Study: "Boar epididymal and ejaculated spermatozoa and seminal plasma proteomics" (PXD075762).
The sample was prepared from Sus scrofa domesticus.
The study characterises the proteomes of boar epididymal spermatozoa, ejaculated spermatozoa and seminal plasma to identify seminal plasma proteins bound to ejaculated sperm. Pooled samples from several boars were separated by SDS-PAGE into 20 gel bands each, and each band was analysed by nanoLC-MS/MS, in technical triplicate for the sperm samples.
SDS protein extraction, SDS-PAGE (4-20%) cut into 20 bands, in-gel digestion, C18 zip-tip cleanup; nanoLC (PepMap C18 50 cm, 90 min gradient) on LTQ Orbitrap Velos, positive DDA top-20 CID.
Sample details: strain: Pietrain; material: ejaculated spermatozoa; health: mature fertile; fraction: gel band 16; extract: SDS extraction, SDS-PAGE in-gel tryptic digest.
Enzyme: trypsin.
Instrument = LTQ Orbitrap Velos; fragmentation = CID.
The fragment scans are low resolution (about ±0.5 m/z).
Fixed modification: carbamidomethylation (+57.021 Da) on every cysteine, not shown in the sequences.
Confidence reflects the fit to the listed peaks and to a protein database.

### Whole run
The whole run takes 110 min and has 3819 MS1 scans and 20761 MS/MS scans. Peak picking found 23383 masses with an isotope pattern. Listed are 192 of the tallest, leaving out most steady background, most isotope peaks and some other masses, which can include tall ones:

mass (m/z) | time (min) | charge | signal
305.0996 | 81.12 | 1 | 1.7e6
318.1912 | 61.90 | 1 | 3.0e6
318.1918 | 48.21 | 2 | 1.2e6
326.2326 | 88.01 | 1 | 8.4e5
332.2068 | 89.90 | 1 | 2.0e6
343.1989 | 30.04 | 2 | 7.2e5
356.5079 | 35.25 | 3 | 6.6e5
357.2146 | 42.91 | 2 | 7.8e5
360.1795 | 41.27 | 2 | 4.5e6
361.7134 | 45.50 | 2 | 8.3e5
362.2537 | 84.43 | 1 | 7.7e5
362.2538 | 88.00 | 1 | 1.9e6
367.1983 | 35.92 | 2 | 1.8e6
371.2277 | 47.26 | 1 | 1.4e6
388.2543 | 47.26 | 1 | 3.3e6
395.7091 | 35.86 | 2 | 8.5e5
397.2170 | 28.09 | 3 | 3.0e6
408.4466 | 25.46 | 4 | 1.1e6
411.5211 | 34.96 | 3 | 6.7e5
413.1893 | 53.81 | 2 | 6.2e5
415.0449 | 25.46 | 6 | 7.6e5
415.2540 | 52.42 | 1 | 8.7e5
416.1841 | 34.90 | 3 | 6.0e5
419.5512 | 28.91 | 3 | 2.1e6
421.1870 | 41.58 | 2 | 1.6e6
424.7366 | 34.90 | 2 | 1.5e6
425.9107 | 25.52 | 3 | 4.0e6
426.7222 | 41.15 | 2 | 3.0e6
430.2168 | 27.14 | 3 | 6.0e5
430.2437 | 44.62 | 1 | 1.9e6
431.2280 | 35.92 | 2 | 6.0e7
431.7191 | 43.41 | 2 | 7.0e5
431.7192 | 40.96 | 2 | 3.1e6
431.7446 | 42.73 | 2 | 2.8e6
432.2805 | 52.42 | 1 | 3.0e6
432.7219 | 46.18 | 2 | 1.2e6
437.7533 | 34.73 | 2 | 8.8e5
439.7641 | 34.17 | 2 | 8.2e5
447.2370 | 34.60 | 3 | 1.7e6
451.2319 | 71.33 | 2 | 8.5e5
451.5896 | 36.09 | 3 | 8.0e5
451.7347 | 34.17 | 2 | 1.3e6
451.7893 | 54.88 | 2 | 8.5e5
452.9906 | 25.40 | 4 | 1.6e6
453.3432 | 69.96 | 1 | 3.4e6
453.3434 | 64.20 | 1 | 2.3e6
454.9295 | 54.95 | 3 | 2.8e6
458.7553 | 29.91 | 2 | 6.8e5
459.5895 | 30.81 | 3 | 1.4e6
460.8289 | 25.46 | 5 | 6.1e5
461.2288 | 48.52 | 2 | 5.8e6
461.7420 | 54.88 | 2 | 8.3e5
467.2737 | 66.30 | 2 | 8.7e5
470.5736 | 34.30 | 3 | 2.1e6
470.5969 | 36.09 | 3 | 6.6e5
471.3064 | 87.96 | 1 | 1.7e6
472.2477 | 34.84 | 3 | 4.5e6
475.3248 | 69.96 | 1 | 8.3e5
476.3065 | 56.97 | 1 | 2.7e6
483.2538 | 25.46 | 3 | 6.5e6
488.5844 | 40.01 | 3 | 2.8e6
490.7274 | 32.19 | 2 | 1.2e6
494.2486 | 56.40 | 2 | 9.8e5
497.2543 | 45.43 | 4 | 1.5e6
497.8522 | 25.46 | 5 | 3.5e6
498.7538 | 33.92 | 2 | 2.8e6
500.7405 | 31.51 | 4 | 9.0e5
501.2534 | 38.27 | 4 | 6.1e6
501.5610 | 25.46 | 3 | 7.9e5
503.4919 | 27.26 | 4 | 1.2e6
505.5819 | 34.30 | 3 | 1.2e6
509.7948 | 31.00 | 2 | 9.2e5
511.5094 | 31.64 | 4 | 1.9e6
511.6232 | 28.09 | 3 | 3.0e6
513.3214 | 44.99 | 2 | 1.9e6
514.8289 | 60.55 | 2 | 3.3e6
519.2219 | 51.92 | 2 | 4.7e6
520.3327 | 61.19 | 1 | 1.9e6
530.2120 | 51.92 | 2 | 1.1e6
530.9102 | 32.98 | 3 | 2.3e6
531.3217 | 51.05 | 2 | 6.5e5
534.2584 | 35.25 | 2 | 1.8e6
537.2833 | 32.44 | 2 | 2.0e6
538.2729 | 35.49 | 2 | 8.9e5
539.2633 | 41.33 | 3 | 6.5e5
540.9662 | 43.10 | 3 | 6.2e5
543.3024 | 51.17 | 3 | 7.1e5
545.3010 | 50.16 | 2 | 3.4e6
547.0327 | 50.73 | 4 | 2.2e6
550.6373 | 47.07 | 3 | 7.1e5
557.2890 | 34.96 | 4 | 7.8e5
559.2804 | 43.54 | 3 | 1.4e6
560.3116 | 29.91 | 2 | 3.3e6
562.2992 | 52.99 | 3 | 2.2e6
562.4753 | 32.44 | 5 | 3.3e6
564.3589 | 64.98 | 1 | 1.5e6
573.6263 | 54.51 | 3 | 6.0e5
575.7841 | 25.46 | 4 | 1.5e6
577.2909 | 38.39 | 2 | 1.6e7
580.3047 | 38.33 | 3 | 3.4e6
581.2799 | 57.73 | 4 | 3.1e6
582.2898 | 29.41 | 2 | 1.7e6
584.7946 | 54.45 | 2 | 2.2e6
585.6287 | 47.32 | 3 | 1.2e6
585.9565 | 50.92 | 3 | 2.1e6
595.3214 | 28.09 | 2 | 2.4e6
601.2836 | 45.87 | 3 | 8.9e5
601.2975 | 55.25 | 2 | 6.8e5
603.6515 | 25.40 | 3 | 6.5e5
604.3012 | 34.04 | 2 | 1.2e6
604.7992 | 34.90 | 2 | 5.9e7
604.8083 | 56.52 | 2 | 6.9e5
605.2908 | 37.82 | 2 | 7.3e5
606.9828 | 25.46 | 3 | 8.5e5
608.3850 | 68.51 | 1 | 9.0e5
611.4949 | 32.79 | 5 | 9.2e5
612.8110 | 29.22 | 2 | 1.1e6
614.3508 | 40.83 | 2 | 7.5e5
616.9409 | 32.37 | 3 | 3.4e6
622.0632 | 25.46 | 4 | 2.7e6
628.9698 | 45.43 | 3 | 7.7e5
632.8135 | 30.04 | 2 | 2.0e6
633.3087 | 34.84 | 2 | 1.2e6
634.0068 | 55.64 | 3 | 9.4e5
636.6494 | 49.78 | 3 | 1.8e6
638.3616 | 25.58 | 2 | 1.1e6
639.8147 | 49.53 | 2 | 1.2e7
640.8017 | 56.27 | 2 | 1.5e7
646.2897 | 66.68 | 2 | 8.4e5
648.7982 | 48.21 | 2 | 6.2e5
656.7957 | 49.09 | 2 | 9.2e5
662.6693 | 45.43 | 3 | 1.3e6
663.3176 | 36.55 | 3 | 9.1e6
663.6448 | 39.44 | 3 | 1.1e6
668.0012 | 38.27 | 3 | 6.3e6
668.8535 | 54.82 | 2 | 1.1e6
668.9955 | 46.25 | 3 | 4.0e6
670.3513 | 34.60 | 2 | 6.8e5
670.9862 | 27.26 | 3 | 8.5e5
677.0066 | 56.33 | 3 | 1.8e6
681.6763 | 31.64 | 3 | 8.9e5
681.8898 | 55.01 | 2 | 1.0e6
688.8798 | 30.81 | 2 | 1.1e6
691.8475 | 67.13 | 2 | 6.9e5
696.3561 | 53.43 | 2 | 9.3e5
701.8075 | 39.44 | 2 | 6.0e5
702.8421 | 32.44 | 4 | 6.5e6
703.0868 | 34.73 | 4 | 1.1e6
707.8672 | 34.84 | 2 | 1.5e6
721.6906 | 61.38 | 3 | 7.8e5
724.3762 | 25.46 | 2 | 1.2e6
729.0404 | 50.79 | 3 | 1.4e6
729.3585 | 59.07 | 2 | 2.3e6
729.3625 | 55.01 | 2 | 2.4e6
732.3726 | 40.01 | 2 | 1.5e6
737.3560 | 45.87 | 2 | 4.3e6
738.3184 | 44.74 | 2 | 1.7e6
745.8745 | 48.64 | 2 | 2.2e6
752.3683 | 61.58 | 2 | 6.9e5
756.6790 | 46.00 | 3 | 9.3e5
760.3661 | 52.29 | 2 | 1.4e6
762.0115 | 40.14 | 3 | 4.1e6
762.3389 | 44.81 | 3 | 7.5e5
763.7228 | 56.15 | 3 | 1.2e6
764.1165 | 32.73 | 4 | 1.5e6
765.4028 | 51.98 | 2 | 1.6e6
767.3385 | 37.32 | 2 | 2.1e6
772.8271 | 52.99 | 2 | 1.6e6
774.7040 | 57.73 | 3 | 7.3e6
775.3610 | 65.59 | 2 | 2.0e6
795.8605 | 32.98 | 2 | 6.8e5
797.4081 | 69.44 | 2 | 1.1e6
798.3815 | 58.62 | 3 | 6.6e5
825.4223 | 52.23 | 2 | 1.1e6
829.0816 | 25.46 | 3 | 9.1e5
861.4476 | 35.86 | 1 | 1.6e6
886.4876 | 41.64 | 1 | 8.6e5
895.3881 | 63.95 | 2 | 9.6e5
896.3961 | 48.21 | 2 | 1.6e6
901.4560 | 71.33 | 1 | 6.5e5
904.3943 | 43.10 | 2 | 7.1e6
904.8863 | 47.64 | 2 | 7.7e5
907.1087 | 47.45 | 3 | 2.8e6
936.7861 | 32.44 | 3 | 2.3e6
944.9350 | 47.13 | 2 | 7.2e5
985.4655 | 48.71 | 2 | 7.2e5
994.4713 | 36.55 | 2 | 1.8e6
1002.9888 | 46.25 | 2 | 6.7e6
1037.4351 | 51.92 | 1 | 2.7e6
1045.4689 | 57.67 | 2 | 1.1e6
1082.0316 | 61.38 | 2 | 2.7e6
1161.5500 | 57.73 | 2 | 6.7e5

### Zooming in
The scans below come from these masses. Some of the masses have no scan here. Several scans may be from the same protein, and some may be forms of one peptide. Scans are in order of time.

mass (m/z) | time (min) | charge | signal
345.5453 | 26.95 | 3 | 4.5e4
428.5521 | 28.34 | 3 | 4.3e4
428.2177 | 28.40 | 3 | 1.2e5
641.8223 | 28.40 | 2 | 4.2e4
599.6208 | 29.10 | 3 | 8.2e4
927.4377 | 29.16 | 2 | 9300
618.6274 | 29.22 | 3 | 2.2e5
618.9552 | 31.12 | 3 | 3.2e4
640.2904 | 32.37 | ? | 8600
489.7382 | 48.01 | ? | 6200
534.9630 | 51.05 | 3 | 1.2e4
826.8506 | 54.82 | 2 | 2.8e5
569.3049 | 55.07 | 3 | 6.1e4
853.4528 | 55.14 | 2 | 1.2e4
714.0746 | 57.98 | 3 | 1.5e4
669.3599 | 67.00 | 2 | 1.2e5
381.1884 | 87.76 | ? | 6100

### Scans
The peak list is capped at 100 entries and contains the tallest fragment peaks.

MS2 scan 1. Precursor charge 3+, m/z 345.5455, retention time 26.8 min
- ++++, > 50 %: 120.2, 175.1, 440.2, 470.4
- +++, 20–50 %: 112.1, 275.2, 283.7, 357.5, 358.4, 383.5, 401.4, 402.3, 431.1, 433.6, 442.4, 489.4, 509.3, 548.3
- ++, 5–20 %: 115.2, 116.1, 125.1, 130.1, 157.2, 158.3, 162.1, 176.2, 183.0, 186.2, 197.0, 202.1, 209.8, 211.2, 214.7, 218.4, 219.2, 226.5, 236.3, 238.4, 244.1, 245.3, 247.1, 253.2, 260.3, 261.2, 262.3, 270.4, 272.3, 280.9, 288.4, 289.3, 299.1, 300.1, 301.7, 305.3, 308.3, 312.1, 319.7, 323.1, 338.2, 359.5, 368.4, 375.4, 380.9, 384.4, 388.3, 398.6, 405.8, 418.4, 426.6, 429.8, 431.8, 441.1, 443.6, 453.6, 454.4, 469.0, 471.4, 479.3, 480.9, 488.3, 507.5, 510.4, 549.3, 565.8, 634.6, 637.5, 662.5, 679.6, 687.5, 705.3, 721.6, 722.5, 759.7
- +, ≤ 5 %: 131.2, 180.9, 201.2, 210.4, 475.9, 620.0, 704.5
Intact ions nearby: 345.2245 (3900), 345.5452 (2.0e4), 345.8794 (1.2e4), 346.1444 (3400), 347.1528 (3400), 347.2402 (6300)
Putative peptide: RLSLFSRR
P(correct): 0.98
Other contenders: nothing close
From: Testis expressed 54 (TEX54, A0A8W4FMD0)
Assignments:
175.1  y1 +R
418.4  y3 +SR
383.5  y6 2+ +SLF
440.2  y7 2+ +L
270.4  b2 +RL
357.5  b3 +S
470.4  b4 +L
704.5  b6 +FS
431.1  b7 2+ or y7-H2O 2+
120.2  imm F
471.4  b4 iso1

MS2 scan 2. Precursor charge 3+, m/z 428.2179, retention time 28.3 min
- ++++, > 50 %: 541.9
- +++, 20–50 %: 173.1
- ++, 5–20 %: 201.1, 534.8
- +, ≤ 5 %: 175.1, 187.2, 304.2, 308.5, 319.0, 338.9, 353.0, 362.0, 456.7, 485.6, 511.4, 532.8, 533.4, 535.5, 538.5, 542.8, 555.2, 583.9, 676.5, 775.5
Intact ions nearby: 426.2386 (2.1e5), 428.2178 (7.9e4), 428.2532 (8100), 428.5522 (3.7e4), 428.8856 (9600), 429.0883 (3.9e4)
Putative peptide: SLGLHVNEEER
P(correct): 0.99
Other contenders: nothing close
From: Cilia and flagella associated protein 90 (CFAP90, A0A4X1TJ73)
Assignments:
456.7  y7 2+
541.9  y9 2+ +GL
201.1  b2 +SL
532.8  y9-H2O 2+
173.1  a2

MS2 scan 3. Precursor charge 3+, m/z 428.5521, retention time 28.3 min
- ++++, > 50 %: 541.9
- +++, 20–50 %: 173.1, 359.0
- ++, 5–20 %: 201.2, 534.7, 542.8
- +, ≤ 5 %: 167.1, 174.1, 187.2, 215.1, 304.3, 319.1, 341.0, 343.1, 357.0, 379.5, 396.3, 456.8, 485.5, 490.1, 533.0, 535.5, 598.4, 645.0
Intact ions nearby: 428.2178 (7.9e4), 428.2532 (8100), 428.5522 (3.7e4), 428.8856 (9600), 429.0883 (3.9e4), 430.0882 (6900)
Putative peptide: SLGLHVNEEER picked at isotope +1
P(correct): 0.75
Other contenders: none of these, 0.25
From: Cilia and flagella associated protein 90 (CFAP90, A0A4X1TJ73), if the peptide is right
Assignments:
456.8  y7 2+
541.9  y9 2+ +GL
201.2  b2 +SL
533.0  y9-H2O 2+
173.1  a2

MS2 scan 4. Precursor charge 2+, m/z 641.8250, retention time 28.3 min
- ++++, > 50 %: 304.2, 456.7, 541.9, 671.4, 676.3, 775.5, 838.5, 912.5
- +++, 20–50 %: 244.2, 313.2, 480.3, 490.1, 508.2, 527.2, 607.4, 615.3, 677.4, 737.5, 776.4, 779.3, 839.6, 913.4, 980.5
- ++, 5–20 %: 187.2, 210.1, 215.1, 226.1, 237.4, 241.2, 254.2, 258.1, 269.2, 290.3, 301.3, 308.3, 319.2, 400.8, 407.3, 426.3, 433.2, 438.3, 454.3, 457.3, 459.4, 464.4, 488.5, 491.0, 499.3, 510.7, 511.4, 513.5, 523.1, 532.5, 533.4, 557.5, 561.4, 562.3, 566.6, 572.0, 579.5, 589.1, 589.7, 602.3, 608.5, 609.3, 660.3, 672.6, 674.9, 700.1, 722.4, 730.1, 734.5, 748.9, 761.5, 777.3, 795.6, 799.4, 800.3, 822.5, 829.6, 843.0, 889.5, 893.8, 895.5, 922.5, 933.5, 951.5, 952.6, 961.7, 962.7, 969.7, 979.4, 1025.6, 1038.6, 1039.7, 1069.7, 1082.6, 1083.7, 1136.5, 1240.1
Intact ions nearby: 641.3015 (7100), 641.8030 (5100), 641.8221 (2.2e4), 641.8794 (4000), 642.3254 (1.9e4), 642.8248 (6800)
Putative peptide: SLGLHVNEEER
P(correct): 0.99
Other contenders: nothing close
From: Cilia and flagella associated protein 90 (CFAP90, A0A4X1TJ73)
Assignments:
304.2  y2 +ER
433.2  y3 +E
562.3  y4 +E
676.3  y5 +N
775.5  y6 +V
912.5  y7 +H
456.7  y7 2+
1025.6  y8 +L
513.5  y8 2+
1082.6  y9 +G
541.9  y9 2+
258.1  b3 +SLG
508.2  b5 +LH
607.4  b6 +V
979.4  b9 +NEE
480.3  a5
822.5  a8
951.5  a9
677.4  y5 iso1
776.4  y6 iso1
913.4  y7 iso1
1083.7  y9 iso1

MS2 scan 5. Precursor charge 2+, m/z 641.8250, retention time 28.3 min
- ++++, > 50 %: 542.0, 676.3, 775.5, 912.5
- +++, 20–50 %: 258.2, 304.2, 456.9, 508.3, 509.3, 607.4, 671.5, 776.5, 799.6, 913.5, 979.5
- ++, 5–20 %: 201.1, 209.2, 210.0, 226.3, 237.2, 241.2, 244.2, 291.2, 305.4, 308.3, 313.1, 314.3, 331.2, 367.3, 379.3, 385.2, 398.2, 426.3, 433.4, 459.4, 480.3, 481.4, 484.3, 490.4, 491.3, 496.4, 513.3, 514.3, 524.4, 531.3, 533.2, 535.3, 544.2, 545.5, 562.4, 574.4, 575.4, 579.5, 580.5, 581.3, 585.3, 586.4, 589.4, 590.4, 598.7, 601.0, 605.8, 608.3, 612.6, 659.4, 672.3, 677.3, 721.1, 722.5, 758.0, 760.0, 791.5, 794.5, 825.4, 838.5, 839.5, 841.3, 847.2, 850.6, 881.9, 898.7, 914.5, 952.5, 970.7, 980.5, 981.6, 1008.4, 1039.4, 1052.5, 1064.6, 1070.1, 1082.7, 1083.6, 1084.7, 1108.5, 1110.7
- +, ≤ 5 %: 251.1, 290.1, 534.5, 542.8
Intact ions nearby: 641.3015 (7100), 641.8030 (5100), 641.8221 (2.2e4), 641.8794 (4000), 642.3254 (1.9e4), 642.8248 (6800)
The same precursor as scan 4 and at about the same time. Recurring here: that scan's y4, y5, y6, y7, y7 2+, y8 2+, y9 and y9 2+.
Putative peptide: SLGLHVNEEER
P(correct): 0.99
Other contenders: nothing close
From: Cilia and flagella associated protein 90 (CFAP90, A0A4X1TJ73)
Assignments:
304.2  y2 +ER
562.4  y4 +EE
676.3  y5 +N
775.5  y6 +V
912.5  y7 +H
456.9  y7 2+
513.3  y8 2+ +L
1082.7  y9 +G
542.0  y9 2+
201.1  b2 +SL
258.2  b3 +G
508.3  b5 +LH
607.4  b6 +V
850.6  b8 +NE
979.5  b9 +E
1108.5  b10 +E
544.2  y4-H2O
1064.6  y9-H2O
480.3  a5
490.4  b9 2+ or b5-H2O
608.3  b6 iso1
677.3  y5 iso1
776.5  y6 iso1
913.5  y7 iso1
980.5  b9 iso1
1083.6  y9 iso1

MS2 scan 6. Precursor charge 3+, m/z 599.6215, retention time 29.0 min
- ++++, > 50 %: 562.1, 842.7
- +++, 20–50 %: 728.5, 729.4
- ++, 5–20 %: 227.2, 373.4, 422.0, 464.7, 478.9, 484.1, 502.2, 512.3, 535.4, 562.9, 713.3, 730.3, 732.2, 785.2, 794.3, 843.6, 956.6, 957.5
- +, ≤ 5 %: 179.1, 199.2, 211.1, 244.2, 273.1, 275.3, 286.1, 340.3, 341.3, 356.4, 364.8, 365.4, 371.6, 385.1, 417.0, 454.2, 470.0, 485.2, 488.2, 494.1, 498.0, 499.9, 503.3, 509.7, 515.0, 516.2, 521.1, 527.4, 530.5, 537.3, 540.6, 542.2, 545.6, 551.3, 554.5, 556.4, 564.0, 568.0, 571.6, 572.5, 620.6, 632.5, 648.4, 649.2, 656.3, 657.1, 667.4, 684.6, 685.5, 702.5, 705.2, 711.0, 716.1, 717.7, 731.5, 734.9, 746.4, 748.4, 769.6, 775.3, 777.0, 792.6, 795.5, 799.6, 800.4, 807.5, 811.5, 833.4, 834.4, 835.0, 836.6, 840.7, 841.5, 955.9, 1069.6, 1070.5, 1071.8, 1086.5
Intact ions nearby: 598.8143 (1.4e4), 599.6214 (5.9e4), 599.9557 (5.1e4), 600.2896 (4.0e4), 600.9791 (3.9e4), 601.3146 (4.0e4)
Putative peptide: IPECNREGIPEEPEK
P(correct): 0.99
Other contenders: nothing close
From: Testis expressed 54 (TEX54, A0A8W4FMD0)
Assignments:
373.4  y3 +PEK
502.2  y4 +E
728.5  y6 +PE
794.3  y13 2+
842.7  y14 2+ +P
562.1  y14 3+
340.3  b3 +IPE
956.6  b8
478.9  b8 2+
1069.6  b9 +I
503.3  y4 iso1
957.5  b8 iso1
1070.5  b9 iso1

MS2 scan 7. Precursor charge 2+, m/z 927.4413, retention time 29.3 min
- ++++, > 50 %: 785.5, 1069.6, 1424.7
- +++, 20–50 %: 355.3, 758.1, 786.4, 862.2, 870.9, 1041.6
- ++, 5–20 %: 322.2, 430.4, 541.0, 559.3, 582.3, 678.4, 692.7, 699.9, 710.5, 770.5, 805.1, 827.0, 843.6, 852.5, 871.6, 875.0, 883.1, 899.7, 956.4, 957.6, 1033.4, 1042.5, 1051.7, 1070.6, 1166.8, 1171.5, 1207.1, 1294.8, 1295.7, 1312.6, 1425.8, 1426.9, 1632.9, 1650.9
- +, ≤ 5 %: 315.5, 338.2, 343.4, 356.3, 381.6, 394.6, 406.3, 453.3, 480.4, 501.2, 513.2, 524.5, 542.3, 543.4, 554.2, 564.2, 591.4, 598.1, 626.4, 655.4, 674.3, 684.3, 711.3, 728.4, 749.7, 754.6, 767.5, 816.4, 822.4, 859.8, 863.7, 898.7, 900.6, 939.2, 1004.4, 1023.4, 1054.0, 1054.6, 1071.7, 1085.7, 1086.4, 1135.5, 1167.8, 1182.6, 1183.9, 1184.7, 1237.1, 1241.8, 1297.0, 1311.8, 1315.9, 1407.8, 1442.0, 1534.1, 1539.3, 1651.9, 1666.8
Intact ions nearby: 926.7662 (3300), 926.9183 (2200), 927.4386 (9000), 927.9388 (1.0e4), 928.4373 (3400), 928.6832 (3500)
Relative to scan 6, this peptide measures about 57.03 Da heavier. The peaks in common include that scan's b8 and b9. Shifted by that mass, divided by the ion's charge: scan 6's y3 to 430.4 (y4 here), y4 to 559.3 (y5 here), y6 to 785.5 (y7 here), y14 2+ to 870.9 (y15 2+ here).
Putative peptide: IPECNREGIPEEPEKG
P(correct): 0.99
Other contenders: nothing close
From: Testis expressed 54 (TEX54, A0A8W4FMD0)
Assignments:
430.4  y4
559.3  y5 +E
785.5  y7 +PE
898.7  y8 +I
758.1  y13 2+
870.9  y15 2+ +PE
770.5  b6
899.7  b7 +E
956.4  b8 +G
1069.6  b9 +I
1166.8  b10 +P
1295.7  b11 +E
1424.7  b12 +E
1650.9  b14 +PE
542.3  y5-NH3
322.2  b3-H2O
1051.7  b9-H2O
1407.8  b12-NH3
1632.9  b14-H2O
1041.6  a9
786.4  y7 iso1
900.6  b7 iso1
957.6  b8 iso1
1070.6  b9 iso1
1167.8  b10 iso1
1425.8  b12 iso1
1651.9  b14 iso1

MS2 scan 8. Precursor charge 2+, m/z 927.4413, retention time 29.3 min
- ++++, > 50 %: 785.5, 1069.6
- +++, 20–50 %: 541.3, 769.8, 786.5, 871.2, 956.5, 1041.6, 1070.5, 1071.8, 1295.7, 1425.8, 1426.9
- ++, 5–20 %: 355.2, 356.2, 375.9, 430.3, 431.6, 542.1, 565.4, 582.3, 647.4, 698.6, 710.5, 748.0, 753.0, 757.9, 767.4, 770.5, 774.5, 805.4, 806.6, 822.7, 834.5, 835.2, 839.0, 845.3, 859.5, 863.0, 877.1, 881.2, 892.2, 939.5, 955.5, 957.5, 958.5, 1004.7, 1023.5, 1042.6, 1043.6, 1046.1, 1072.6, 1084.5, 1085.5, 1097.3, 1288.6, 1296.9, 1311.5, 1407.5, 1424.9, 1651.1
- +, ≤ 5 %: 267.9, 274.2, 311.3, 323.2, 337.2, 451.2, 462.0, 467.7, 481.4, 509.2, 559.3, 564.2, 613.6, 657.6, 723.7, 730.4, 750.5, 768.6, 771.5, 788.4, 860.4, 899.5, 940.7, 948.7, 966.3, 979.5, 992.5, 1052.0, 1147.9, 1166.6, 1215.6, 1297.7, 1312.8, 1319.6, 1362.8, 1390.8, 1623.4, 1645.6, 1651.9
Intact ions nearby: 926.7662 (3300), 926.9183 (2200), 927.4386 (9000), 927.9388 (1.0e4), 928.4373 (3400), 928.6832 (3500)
The same precursor as scan 7 and at about the same time. Recurring here: scan 7's b9, b10, b11, y4, y5, y7, y13 2+ and y15 2+.
Putative peptide: IPECNREGIPEEPEKG
P(correct): 0.99
Other contenders: nothing close
From: Testis expressed 54 (TEX54, A0A8W4FMD0)
Assignments:
430.3  y4
559.3  y5 +E
785.5  y7 +PE
955.5  y9 +GI
757.9  y13 2+
822.7  y14 2+ +E
871.2  y15 2+ +P
770.5  b6
899.5  b7 +E
956.5  b8 +G
1069.6  b9 +I
1166.6  b10 +P
1295.7  b11 +E
541.3  y5-H2O
767.4  y7-H2O
939.5  b8-NH3
1041.6  a9
542.1  y5-H2O iso1
768.6  y7-H2O iso1
771.5  b6 iso1
786.5  y7 iso1
957.5  b8 iso1
1070.5  b9 iso1

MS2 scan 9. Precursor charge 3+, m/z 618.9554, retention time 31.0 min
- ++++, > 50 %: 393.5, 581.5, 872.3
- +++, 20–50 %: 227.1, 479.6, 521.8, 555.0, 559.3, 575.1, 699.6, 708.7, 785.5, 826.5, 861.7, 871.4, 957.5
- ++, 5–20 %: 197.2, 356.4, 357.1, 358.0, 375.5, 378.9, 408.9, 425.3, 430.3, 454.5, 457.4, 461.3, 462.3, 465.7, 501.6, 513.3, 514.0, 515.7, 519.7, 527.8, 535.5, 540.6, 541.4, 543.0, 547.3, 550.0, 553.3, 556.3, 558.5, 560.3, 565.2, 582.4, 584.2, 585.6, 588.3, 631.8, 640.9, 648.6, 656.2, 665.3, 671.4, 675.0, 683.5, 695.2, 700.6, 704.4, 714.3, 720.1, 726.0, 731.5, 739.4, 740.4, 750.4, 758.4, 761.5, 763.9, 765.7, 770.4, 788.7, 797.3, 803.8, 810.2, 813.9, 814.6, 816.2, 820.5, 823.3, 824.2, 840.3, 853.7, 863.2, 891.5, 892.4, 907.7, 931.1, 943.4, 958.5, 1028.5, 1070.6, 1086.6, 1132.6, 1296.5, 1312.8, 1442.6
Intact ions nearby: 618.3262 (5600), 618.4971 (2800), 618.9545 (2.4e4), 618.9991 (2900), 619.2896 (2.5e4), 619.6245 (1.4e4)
Against scan 7, this peptide measures about 0.98 Da heavier. The peaks in common include scan 7's y4, y5, y7, y13 2+ and y15 2+.
Putative peptide: IPECN[Deamidated]REGIPEEPEKG
P(correct): 0.85
Other contenders: none of these, 0.15
From: Testis expressed 54 (TEX54, A0A8W4FMD0)
Assignments:
430.3  y4
559.3  y5 +E
785.5  y7 +PE
393.5  y7 2+
543.0  y10 2+ +EGI
758.4  y13 2+ +CN[Deamidated]R
823.3  y14 2+ +E
871.4  y15 2+ +P
581.5  y15 3+
957.5  b8
479.6  b8 2+
1070.6  b9 +I
584.2  b10 2+ +P
1296.5  b11 +E
826.5  b14 2+ +EPE
671.4  y6-NH3
560.3  y5 iso1
958.5  b8 iso1

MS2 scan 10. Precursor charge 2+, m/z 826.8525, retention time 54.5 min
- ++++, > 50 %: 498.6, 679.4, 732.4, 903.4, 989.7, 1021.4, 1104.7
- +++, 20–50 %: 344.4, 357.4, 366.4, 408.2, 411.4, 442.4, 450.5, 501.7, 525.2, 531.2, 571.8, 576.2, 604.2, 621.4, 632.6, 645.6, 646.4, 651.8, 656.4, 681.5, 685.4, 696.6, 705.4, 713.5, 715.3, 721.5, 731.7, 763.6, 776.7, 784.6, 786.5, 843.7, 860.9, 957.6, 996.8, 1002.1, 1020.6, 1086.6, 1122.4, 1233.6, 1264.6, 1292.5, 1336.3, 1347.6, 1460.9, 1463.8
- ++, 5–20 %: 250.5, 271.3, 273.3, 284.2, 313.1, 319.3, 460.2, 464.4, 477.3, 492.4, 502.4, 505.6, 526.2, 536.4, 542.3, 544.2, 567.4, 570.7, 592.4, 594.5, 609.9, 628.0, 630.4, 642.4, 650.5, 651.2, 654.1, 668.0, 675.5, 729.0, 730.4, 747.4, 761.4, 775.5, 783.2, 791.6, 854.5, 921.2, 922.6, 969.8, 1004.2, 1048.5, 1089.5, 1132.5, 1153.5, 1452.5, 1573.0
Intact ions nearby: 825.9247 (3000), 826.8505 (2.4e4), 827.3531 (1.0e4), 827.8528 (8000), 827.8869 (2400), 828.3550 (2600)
Putative peptide: [Acetyl]-M[Oxidation]EDDDEEVTAATLR
P(correct): 0.99
Other contenders: nothing close
From: Cilia and flagella associated protein 90 (CFAP90, A0A4X1TJ73)
Assignments:
460.2  y4
632.6  y6 +TA
731.7  y7 +V
366.4  y7 2+
989.7  y9 +EE
1104.7  y10 +D
668.0  y12 2+ +DD
1463.8  y13 +E
732.4  y13 2+
319.3  b2 +[Acetyl]-M[Oxidation]E
1021.4  b8
1122.4  b9 +T
1264.6  b11 +AA
271.3  y2-NH3
1347.6  b12-H2O
531.2  y5 or b4-H2O

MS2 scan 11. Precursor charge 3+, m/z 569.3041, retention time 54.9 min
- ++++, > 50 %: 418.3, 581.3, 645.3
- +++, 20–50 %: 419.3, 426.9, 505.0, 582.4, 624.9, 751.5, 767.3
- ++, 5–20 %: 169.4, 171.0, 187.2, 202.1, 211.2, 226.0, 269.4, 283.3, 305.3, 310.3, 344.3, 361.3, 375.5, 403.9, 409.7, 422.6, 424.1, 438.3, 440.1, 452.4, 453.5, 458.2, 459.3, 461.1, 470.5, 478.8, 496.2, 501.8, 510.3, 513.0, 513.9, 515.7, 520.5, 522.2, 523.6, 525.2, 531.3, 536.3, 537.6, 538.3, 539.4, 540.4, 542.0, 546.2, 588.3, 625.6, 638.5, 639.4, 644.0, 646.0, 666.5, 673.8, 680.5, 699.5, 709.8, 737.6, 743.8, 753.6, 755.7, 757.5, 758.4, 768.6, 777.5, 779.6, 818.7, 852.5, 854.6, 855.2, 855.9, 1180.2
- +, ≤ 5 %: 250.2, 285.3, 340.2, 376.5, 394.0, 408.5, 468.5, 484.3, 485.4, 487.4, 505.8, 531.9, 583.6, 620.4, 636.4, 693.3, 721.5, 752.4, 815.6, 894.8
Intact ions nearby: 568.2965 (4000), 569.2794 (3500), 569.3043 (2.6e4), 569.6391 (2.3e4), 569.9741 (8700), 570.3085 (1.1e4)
Putative peptide: ERPVGVLTSSVYGWR
P(correct): 0.99
Other contenders: nothing close
From: Cilia and flagella associated protein 90 (CFAP90, A0A4X1TJ73)
Assignments:
361.3  y2 +WR
418.3  y3 +G
581.3  y4 +Y
680.5  y5 +V
854.6  y7 +SS
638.5  b6
751.5  b7 +L
852.5  b8 +T
426.9  b8 2+
513.9  b10 2+ +SS
645.3  b12 2+ +VY
673.8  b13 2+ +G
344.3  y2-NH3
620.4  b6-H2O
505.0  b10-H2O 2+
757.5  b14-H2O 2+
419.3  y3 iso1
582.4  y4 iso1
752.4  b7 iso1

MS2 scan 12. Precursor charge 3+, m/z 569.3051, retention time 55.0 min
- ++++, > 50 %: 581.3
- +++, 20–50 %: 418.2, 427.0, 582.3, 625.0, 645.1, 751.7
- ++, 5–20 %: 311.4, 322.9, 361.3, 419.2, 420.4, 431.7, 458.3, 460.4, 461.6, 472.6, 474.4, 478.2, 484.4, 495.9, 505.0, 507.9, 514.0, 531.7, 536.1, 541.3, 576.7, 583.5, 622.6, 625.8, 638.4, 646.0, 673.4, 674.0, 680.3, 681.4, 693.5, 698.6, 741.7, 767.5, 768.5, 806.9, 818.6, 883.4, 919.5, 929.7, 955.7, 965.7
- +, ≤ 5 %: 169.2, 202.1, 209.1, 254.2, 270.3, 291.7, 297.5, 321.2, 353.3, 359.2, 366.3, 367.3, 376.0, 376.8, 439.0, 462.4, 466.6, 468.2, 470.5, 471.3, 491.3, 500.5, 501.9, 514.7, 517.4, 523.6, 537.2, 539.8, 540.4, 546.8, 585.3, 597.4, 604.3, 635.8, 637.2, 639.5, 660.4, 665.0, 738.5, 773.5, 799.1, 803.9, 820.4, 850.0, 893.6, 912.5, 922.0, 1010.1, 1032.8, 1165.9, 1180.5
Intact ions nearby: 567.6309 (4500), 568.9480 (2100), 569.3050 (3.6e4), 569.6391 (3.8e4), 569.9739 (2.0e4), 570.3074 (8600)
The same precursor as scan 11 and at about the same time. Recurring here: that scan's b7, b8 2+, b12 2+, b13 2+, y2, y3, y4 and y5.
Putative peptide: ERPVGVLTSSVYGWR
P(correct): 0.99
Other contenders: nothing close
From: Cilia and flagella associated protein 90 (CFAP90, A0A4X1TJ73)
Assignments:
361.3  y2 +WR
418.2  y3 +G
581.3  y4 +Y
680.3  y5 +V
767.5  y6 +S
955.7  y8 +TS
478.2  y8 2+
638.4  b6
751.7  b7 +L
427.0  b8 2+ +T
645.1  b12 2+
673.4  b13 2+ +G
461.6  b9-H2O 2+
505.0  b10-H2O 2+
419.2  y3 iso1
582.3  y4 iso1
639.5  b6 iso1
681.4  y5 iso1

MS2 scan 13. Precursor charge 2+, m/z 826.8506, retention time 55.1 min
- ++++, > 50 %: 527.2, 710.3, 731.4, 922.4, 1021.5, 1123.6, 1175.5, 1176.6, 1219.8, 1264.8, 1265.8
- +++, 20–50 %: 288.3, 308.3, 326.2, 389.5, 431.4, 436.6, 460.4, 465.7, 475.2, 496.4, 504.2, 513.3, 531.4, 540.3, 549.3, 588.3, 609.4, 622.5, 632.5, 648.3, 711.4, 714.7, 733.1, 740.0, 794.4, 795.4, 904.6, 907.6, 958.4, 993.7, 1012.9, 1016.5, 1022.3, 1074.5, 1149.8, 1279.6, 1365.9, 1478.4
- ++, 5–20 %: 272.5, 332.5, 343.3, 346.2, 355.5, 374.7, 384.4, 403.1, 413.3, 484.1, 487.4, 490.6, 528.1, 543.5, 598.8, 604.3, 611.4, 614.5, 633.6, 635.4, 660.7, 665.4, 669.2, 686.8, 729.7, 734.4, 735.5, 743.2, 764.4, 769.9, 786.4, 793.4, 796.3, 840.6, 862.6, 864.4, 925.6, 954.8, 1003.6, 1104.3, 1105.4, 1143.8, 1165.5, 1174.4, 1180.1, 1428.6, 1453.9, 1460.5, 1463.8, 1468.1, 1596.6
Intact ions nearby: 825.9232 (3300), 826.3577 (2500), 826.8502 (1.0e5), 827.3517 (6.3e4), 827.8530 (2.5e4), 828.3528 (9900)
Same precursor as scan 10. Shared peaks include that scan's b8, y4, y6, y7 and y13.
Putative peptide: [Acetyl]-M[Oxidation]EDDDEEVTAATLR
P(correct): 0.99
Other contenders: nothing close
From: Cilia and flagella associated protein 90 (CFAP90, A0A4X1TJ73)
Assignments:
288.3  y2 +LR
389.5  y3 +T
460.4  y4 +A
531.4  y5 +A
632.5  y6 +T
731.4  y7 +V
1219.8  y11
1463.8  y13 +ED
549.3  b4
793.4  b6 +DE
922.4  b7 +E
1021.5  b8 +V
614.5  y6-H2O
1175.5  b10-H2O
1460.5  b13-H2O
633.6  y6 iso1
1022.3  b8 iso1

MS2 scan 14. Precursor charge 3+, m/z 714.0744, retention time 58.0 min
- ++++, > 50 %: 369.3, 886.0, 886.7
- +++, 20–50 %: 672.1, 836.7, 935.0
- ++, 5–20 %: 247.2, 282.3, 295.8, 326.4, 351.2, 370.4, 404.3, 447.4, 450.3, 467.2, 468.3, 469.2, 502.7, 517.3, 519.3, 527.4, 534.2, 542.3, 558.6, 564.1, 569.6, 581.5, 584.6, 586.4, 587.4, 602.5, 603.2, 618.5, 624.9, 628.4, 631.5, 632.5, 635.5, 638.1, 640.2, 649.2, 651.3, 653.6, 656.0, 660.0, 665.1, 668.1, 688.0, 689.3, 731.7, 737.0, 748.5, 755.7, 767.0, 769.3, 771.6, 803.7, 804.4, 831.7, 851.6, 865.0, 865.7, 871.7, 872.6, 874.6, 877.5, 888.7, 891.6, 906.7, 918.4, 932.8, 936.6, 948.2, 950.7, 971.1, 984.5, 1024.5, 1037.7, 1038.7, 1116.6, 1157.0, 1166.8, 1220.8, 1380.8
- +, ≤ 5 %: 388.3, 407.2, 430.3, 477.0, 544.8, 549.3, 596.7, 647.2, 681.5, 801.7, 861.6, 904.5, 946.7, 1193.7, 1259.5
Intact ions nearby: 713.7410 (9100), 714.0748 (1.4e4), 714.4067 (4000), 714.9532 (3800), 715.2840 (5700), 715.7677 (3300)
Putative peptide: GKPRPVPISALSAFSYVPPR picked at isotope +1
P(correct): 0.99
Other contenders: nothing close
From: Cilia and flagella associated protein 90 (CFAP90, A0A4X1TJ73)
Assignments:
369.3  y3 +PPR
631.5  y5 +YV
865.7  y7 +FS
936.6  y8 +A
635.5  b6
932.8  b9 +PIS
502.7  b10 2+ +A
602.5  b12 2+ +LS
638.1  b13 2+ +A
836.7  b16 2+ +FSY
886.0  b17 2+ +V
935.0  b18 2+ +P
656.0  b19 3+ +P
351.2  y3-H2O
450.3  y4-H2O
519.3  b5-NH3
618.5  b6-NH3
370.4  y3 iso1

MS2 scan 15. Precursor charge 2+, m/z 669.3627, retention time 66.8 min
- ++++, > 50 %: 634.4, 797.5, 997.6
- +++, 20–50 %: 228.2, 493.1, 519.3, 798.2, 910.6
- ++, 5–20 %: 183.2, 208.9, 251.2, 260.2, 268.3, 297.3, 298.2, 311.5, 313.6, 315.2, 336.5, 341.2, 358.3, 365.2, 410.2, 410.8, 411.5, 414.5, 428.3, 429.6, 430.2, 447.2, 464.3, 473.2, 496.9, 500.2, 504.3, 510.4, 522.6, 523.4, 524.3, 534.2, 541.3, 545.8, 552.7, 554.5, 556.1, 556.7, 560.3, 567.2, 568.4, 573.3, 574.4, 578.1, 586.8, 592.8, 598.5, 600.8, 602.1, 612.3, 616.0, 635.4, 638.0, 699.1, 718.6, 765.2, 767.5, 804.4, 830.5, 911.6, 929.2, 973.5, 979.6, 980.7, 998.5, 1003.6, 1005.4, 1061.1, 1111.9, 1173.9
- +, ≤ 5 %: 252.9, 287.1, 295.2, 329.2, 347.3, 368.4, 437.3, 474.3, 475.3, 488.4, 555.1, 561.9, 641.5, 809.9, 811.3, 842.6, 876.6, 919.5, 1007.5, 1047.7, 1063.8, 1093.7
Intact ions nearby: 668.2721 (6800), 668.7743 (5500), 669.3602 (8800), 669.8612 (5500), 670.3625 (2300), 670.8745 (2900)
Putative peptide: AGVISLYDCVLK
P(correct): 0.99
Other contenders: nothing close
From: Cilia and flagella associated protein 90 (CFAP90, A0A4X1TJ73)
Assignments:
260.2  y2 +LK
519.3  y4 +CV
634.4  y5 +D
797.5  y6 +Y
910.6  y7 +L
997.6  y8 +S
556.1  y9 2+ +I
228.2  b3 +AGV
341.2  b4 +I
428.3  b5 +S
541.3  b6 +L
1093.7  y9-NH3
635.4  y5 iso1
911.6  y7 iso1
998.5  y8 iso1

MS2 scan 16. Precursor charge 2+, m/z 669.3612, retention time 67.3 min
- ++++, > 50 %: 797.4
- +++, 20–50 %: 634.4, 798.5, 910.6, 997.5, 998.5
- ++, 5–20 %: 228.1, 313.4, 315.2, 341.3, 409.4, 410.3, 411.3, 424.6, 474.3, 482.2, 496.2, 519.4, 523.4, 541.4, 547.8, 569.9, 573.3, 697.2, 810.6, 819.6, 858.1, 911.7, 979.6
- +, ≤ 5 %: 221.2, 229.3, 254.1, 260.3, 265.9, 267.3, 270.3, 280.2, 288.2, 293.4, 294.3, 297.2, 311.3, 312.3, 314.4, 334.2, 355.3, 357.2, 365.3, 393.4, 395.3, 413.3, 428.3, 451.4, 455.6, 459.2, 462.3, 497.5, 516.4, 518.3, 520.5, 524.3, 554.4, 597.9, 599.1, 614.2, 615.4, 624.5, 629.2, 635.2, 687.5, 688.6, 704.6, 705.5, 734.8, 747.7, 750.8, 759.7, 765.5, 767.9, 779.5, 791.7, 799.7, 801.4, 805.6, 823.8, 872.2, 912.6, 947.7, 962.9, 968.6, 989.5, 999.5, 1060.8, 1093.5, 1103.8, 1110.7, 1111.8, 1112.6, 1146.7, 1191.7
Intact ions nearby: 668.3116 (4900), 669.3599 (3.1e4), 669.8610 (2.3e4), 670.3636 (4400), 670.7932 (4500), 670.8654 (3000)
Same precursor as scan 15 and at about the same time. Shared peaks include that scan's b5, b6, y2, y4, y5, y6, y7 and y8.
Putative peptide: AGVISLYDCVLK
P(correct): 0.99
Other contenders: nothing close
From: Cilia and flagella associated protein 90 (CFAP90, A0A4X1TJ73)
Assignments:
260.3  y2 +LK
519.4  y4 +CV
634.4  y5 +D
797.4  y6 +Y
910.6  y7 +L
997.5  y8 +S
1110.7  y9 +I
228.1  b3 +AGV
341.3  b4 +I
428.3  b5 +S
541.4  b6 +L
704.6  b7 +Y
779.5  y6-H2O
410.3  b5-H2O
523.4  b6-H2O
801.4  b8-H2O
979.6  b9 or y8-H2O
411.3  b5-H2O iso1
520.5  y4 iso1
524.3  b6-H2O iso1
635.2  y5 iso1
705.5  b7 iso1
798.5  y6 iso1
911.7  y7 iso1
998.5  y8 iso1

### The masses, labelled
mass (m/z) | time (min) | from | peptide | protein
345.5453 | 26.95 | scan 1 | RLSLFSRR | TEX54
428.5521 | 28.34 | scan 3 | SLGLHVNEEER picked at isotope +1 (uncertain) | CFAP90, if the peptide is right
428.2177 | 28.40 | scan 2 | SLGLHVNEEER | CFAP90
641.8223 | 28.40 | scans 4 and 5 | SLGLHVNEEER | CFAP90
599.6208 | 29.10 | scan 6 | IPECNREGIPEEPEK | TEX54
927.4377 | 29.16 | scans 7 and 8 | IPECNREGIPEEPEKG | TEX54
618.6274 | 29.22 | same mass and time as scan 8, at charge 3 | IPECNREGIPEEPEKG | TEX54
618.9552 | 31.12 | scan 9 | IPECN[Deamidated]REGIPEEPEKG | TEX54
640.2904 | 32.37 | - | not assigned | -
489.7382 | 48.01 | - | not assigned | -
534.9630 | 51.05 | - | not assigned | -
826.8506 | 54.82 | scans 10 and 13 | [Acetyl]-M[Oxidation]EDDDEEVTAATLR | CFAP90
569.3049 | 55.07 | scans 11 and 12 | ERPVGVLTSSVYGWR | CFAP90
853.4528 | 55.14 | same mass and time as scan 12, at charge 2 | ERPVGVLTSSVYGWR | CFAP90
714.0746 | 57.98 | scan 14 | GKPRPVPISALSAFSYVPPR picked at isotope +1 | CFAP90
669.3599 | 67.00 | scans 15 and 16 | AGVISLYDCVLK | CFAP90
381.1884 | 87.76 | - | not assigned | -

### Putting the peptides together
- Scans 1, 6, 7, 8 and 9: 3 peptides of Testis expressed 54 (TEX54, A0A8W4FMD0). These scans cover residues 82-89 and 109-124 of its 124 residues.
- Scans 2, 4, 5, 10, 11, 12, 13, 14, 15 and 16: 5 peptides of Cilia and flagella associated protein 90 (CFAP90, A0A4X1TJ73). These scans cover residues 1-34, 50-61 and 80-105 of its 147 residues. Scan 3 may belong here too.